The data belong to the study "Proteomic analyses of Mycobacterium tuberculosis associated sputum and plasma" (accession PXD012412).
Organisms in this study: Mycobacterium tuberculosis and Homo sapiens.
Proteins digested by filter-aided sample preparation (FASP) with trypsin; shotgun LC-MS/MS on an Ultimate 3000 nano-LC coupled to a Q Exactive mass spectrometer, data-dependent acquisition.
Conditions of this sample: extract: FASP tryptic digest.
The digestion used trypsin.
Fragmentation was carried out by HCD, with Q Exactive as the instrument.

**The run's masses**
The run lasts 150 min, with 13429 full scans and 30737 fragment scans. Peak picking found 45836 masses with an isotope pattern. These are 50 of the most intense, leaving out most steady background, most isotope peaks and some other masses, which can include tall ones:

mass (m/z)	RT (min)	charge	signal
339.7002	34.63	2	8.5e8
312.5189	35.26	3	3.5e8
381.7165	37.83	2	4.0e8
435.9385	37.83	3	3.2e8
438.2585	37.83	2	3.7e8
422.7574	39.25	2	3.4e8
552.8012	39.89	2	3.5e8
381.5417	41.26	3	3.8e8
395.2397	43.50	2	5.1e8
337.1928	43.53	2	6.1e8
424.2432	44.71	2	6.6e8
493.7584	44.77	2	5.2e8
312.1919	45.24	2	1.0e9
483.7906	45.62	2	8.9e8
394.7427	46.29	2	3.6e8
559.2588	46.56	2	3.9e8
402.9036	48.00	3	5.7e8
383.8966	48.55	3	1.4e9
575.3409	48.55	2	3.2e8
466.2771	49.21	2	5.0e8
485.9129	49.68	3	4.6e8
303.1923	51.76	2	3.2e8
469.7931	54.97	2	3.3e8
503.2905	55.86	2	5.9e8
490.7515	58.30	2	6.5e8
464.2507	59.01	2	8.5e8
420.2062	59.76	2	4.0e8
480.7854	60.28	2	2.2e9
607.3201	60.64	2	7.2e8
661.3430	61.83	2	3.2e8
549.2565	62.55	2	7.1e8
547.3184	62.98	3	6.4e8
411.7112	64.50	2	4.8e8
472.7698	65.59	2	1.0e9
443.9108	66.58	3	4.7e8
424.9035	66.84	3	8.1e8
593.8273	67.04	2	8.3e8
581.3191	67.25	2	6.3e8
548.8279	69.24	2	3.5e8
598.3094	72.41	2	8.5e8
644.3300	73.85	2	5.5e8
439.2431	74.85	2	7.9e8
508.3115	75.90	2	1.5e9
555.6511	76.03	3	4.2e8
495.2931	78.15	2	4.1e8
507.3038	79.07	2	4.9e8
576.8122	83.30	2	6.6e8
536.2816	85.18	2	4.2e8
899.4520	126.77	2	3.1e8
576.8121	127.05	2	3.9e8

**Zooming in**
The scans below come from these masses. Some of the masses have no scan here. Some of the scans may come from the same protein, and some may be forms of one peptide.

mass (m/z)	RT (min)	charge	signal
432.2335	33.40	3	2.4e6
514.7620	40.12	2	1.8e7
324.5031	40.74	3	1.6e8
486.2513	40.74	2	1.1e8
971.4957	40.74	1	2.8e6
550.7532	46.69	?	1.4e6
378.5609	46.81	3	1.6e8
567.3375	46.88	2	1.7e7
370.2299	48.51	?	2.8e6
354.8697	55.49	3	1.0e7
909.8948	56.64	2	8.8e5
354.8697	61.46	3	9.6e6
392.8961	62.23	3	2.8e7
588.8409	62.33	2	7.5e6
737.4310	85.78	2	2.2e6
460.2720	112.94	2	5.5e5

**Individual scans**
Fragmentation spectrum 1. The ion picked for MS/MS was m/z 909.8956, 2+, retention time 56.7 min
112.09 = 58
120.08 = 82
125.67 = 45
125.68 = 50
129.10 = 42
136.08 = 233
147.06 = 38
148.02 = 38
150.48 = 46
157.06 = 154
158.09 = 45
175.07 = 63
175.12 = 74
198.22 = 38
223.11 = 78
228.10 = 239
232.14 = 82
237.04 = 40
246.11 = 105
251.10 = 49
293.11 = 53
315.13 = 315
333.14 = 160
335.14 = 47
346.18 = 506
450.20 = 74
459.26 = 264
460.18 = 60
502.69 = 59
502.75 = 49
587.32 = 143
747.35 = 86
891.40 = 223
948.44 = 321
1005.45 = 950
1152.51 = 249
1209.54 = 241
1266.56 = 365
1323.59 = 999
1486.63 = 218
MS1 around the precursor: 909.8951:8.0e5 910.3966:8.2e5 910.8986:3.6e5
Assigned peaks: y1 = 175.12, y2 = 232.14, y4 = 346.18, y5 = 459.26, y6 = 587.32, y7 = 747.35, y9 = 891.40, y10 = 948.44, y11 = 1005.45, y12 = 1152.51, y13 = 1209.54, y14 = 1266.56, y15 = 1323.59, y16 = 1486.63, b2 = 175.07, b3 = 246.11, b4 = 333.14, y1-NH3 = 158.09, b2-H2O = 157.06, b3-H2O = 228.10, b4-H2O = 315.13, int(SY-CO) = 223.11, int(SY) = 251.10, int(YGGG) = 335.14, R-NH3 immonium = 112.09, F immonium = 120.08, Y immonium = 136.08
Leading candidate: SSASYGGGFGGGSC[Carbamidomethyl]QLGGGR (prob. 0.99)
Source protein: Keratin, type I cytoskeletal 13 (KRT13, P13646) (or a close relative), a common contaminant

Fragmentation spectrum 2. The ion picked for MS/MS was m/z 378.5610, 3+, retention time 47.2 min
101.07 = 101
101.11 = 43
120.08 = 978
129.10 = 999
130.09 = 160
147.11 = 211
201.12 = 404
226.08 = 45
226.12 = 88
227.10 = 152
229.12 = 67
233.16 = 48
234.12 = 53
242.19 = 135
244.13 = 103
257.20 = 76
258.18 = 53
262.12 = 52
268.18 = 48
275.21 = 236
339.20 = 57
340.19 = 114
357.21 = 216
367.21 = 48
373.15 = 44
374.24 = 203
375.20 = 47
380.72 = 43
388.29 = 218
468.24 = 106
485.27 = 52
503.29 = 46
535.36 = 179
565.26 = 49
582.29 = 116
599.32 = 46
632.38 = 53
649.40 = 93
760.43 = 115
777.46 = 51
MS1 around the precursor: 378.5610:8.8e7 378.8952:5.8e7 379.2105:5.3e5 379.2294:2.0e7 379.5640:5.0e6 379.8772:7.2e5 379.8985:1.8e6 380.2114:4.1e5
Assigned peaks: y1 = 147.11, y2 = 275.21, y3 = 388.29, y4 = 535.36, y4 2+ = 268.18, y5 = 649.40, y6 = 777.46, y8 2+ = 503.29, b2 = 244.13, b3 = 357.21, b4 = 485.27, b5 = 599.32, y1-H2O = 129.10, y1-NH3 = 130.09, y2-H2O = 257.20, y2-NH3 = 258.18, y5-NH3 = 632.38, y6-NH3 = 760.43, y6-NH3 2+ = 380.72, b2-H2O = 226.12, b2-NH3 = 227.10, b3-H2O = 339.20, b3-NH3 = 340.19, b4-NH3 = 468.24, b5-NH3 = 582.29, a1 = 101.11, int(DL-CO) = 201.12, int(DL) = 229.12, int(NF-CO) = 234.12, int(LK) = 242.19, int(NF) = 262.12, int(NFL) = 375.20, Q immonium = 101.07, F immonium = 120.08
Leading candidate: KDLQNFLKK (prob. 0.99)
Source protein: Protein S100-A9 (S100A9, P06702)

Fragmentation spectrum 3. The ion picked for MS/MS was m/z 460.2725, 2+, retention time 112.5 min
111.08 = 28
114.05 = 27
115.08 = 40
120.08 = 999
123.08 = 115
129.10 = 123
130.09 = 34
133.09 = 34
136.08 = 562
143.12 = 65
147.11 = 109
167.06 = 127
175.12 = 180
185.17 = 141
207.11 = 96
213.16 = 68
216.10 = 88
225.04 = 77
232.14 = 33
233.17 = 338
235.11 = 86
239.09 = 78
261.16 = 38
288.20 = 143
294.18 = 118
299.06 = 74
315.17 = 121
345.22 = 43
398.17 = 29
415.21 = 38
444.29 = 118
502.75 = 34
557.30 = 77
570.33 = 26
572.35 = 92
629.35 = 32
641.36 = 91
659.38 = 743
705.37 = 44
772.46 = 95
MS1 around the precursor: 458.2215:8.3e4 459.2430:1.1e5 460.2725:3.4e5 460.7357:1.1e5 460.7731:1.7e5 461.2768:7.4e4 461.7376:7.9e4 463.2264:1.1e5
Assigned peaks: y1 = 175.12, y2 = 232.14, y3 = 345.22, y4 = 444.29, y5 = 572.35, y6 = 659.38, y7 = 772.46, b2 = 261.16, b5-H2O = 557.30, a2 = 233.17, int(VL-CO) = 185.17, int(VL) = 213.16, int(SQ) = 216.10, int(SQV) = 315.17, F immonium = 120.08
Leading candidate: FLSQVLGR (prob. 0.99)
Source protein: V-type proton ATPase 116 kDa subunit a 3 (TCIRG1, Q13488)

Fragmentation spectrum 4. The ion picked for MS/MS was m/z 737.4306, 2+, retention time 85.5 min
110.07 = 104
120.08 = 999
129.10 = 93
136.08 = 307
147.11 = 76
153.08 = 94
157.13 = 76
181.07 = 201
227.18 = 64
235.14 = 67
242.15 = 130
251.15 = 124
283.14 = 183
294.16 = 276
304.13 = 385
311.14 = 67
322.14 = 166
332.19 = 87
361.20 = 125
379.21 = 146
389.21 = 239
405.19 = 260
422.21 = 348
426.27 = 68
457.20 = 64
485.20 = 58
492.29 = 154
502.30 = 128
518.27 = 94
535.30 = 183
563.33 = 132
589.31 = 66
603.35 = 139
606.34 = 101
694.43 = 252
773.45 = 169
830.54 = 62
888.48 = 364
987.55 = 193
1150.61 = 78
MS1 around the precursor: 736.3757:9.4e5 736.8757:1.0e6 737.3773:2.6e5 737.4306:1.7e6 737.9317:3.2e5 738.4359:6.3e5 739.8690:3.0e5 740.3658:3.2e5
Assigned peaks: y1 = 147.11, y3 = 422.21, y4 = 535.30, y5 = 606.34, y1-H2O = 129.10, y4-NH3 = 518.27, y5-NH3 = 589.31
Leading candidate: ARAWLRLALM[Oxidation]QK via the M+1 peak (prob. 0.45) / LQAHLKVHTALDK (prob. 0.10)
More than one peptide fits the precursor and some of the fragments.
Source protein: RUN and FYVE domain-containing protein 2 (RUFY2, Q8WXA3), if the peptide is right

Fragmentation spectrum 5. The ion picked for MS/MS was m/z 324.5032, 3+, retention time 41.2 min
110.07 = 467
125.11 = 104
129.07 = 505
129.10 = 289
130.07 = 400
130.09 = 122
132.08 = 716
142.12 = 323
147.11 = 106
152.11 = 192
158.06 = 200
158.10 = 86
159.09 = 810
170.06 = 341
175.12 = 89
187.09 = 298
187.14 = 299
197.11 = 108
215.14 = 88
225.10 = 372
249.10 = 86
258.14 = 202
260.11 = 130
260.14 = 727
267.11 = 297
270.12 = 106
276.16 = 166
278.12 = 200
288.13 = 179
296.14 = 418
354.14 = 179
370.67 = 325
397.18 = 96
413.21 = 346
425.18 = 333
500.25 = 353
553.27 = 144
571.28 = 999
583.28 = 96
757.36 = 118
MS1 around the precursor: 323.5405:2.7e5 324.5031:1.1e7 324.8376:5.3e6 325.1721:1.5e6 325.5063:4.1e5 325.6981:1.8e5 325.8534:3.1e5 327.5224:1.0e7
Assigned peaks: y1 = 147.11, y2 = 276.16, y3 = 413.21, y4 = 500.25, y5 = 571.28, y6 = 757.36, b2 = 215.14, y1-H2O = 129.10, y1-NH3 = 130.09, y2-H2O = 258.14, y5-H2O = 553.27, y6-NH3 2+ = 370.67, a2 = 187.14, int(ASH-H2O) = 278.12, int(ASH) = 296.14, int(SHE) = 354.14, int(ASHE) = 425.18, H immonium = 110.07, W immonium = 159.09
Leading candidate: LTWASHEK (prob. 0.99)
Source protein: Protein S100-A9 (S100A9, P06702)

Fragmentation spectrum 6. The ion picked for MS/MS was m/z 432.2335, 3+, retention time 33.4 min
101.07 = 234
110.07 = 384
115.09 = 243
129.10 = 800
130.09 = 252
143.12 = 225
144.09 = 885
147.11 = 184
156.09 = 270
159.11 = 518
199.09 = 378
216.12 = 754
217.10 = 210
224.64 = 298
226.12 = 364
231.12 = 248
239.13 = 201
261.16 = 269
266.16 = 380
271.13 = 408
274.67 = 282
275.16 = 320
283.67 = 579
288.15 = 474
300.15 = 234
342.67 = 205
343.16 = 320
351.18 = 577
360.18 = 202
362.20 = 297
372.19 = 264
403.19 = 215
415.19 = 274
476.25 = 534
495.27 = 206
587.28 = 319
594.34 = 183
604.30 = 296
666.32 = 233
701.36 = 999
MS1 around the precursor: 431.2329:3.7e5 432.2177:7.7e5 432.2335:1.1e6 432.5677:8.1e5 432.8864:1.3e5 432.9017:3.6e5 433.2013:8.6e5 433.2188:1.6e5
Assigned peaks: y1 = 147.11, y3 = 261.16, y4 = 362.20, y5 = 476.25, y6 = 604.30, y7 = 701.36, y7 2+ = 351.18, b2 = 266.16, b4 = 495.27, b5 = 594.34, y1-H2O = 129.10, y1-NH3 = 130.09, y6-NH3 = 587.28, y7-NH3 2+ = 342.67, b4-H2O 2+ = 239.13, Q immonium = 101.07, H immonium = 110.07
Leading candidate: KHQTVPQNTGGK (prob. 0.99)
Source protein: Serotransferrin (TF, P02787)

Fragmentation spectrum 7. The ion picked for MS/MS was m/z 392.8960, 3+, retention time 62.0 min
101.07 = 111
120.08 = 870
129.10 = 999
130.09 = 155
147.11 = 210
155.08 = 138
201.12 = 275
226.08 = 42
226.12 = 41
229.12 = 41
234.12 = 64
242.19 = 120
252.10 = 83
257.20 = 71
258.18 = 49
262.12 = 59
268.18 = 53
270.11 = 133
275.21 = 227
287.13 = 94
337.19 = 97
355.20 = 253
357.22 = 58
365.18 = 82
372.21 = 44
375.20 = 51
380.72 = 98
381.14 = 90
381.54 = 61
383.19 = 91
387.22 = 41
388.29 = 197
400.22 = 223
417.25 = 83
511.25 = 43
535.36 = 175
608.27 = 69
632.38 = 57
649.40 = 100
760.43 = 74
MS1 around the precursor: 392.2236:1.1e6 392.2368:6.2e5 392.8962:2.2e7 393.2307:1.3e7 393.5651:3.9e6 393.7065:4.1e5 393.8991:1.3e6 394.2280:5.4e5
Compared with scan 2, this peptide measures about 43.01 Da heavier. Recurring here: scan 2's y1, y2, y3, y4, y4 2+ and y5. Shifted by that mass: scan 2's b2 to 287.13, b3 to 400.22.
Assigned peaks: y1 = 147.11, y2 = 275.21, y3 = 388.29, y4 = 535.36, y4 2+ = 268.18, y5 = 649.40, b2 = 287.13, b3 = 400.22, y1-H2O = 129.10, y1-NH3 = 130.09, y2-H2O = 257.20, y2-NH3 = 258.18, y5-NH3 = 632.38, y6-NH3 = 760.43, y6-NH3 2+ = 380.72, b2-NH3 = 270.11, b3-NH3 = 383.19, b4-NH3 = 511.25, p-NH3 3+ = 387.22, int(DL-CO) = 201.12, int(DL) = 229.12, int(NF-CO) = 234.12, int(LK) = 242.19, int(NF) = 262.12, int(NFL) = 375.20, Q immonium = 101.07, F immonium = 120.08
Leading candidate: [Carbamyl]-KDLQNFLKK (prob. 0.90)
Source protein: Protein S100-A9 (S100A9, P06702)

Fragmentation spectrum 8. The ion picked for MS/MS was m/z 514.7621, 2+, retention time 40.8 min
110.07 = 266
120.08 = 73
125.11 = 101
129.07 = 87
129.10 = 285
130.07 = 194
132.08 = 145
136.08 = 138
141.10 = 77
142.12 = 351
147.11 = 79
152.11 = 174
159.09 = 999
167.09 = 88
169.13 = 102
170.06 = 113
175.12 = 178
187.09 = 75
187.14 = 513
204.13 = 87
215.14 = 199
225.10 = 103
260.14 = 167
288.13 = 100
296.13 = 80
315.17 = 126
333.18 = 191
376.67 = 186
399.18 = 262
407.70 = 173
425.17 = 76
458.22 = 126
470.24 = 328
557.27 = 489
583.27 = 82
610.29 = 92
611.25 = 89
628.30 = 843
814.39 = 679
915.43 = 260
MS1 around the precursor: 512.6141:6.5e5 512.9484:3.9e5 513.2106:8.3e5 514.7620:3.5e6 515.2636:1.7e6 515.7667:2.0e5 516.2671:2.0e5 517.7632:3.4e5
Relative to scan 5, the neutral mass is about 57.02 Da heavier. Shared peaks include scan 5's b2 and y1. Moved by the same mass: that scan's y2 to 333.18, y3 to 470.24, y4 to 557.27, y5 to 628.30, y6 to 814.39.
Assigned peaks: y1 = 147.11, y2 = 333.18, y3 = 470.24, y4 = 557.27, y5 = 628.30, y6 = 814.39, y6 2+ = 407.70, y7 = 915.43, y7 2+ = 458.22, b2 = 215.14, y1-H2O = 129.10, y2-H2O = 315.17, y5-H2O = 610.29, y6-NH3 2+ = 399.18, a2 = 187.14, int(SH) = 225.10, int(TW-CO) = 260.14, int(TW) = 288.13, int(ASH) = 296.13, H immonium = 110.07, W immonium = 159.09
Leading candidate: LTWASHE[Carbamidomethyl]K (prob. 0.75)
Source protein: Protein S100-A9 (S100A9, P06702), if the peptide is right

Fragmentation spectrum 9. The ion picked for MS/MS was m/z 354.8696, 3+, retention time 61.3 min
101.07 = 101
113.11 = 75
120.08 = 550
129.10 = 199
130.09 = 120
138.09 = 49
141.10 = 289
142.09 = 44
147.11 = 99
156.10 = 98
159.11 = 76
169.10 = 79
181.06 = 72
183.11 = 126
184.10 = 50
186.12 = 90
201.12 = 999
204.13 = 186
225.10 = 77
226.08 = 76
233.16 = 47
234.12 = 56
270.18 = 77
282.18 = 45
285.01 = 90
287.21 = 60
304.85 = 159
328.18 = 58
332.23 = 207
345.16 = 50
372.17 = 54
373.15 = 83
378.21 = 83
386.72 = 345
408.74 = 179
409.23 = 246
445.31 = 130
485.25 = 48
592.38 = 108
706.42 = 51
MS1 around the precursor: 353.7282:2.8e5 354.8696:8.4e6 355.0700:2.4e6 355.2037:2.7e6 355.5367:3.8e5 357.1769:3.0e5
Assigned peaks: y1 = 147.11, y2 = 332.23, y3 = 445.31, y4 = 592.38, y5 = 706.42, y1-H2O = 129.10, y1-NH3 = 130.09, y6-NH3 2+ = 409.23, a2 = 201.12, Q immonium = 101.07, F immonium = 120.08
Leading candidate: DLQNFLK[Carbamidomethyl]K (prob. 0.75)
Source protein: Protein S100-A9 (S100A9, P06702), if the peptide is right

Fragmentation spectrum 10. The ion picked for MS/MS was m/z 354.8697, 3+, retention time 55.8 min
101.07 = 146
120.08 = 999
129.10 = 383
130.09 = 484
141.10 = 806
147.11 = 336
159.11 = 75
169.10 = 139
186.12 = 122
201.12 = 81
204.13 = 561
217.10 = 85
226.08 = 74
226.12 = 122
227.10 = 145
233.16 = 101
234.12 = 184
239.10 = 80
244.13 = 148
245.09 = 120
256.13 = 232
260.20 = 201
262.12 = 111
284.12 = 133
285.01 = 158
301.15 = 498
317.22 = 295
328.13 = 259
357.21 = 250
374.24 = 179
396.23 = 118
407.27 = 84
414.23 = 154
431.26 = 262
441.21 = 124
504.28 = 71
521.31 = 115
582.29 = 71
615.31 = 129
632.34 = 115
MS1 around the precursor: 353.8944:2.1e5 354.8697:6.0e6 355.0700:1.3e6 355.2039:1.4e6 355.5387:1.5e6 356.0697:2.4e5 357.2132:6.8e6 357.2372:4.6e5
Assigned peaks: y1 = 147.11, y2 = 260.20, y3 = 407.27, y3 2+ = 204.13, y4 = 521.31, b1 = 186.12, b2 = 301.15, b3 = 414.23, y1-H2O = 129.10, y1-NH3 = 130.09, y4-NH3 = 504.28, y5-NH3 = 632.34, b2-NH3 = 284.12, b3-H2O = 396.23, int(NF-CO) = 234.12, int(NF) = 262.12, Q immonium = 101.07, F immonium = 120.08
Leading candidate: [Carbamidomethyl]-KDLQNFLK (prob. 0.70) / K[Carbamidomethyl]DLQNFLK (prob. 0.15)
The fragments leave the site open.
Source protein: Protein S100-A9 (S100A9, P06702)

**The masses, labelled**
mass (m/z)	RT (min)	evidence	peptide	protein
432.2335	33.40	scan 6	KHQTVPQNTGGK	TF
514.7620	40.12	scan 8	LTWASHE[Carbamidomethyl]K (uncertain)	S100A9, if the peptide is right
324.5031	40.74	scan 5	LTWASHEK	S100A9
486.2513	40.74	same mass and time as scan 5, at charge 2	LTWASHEK	S100A9
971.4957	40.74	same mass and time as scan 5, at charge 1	LTWASHEK	S100A9
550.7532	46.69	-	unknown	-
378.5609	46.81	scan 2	KDLQNFLKK	S100A9
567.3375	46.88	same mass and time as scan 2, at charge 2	KDLQNFLKK	S100A9
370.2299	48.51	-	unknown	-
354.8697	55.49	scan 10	[Carbamidomethyl]-KDLQNFLK (site uncertain)	S100A9
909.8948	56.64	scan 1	SSASYGGGFGGGSC[Carbamidomethyl]QLGGGR	KRT13 (or a close relative), a contaminant
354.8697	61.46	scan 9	DLQNFLK[Carbamidomethyl]K (uncertain)	S100A9, if the peptide is right
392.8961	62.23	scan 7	[Carbamyl]-KDLQNFLKK	S100A9
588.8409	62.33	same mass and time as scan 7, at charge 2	[Carbamyl]-KDLQNFLKK	S100A9
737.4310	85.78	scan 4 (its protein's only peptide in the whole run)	ARAWLRLALM[Oxidation]QK via the M+1 peak (only a guess)	RUFY2, if the peptide is right (rests on one peptide)
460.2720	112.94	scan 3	FLSQVLGR	TCIRG1

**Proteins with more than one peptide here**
- Scans 2, 5, 7 and 10: 3 peptides of Protein S100-A9 (S100A9, P06702). These scans cover residues 43-51 and 86-93 of its 114 residues. Scans 8 and 9 may belong here too.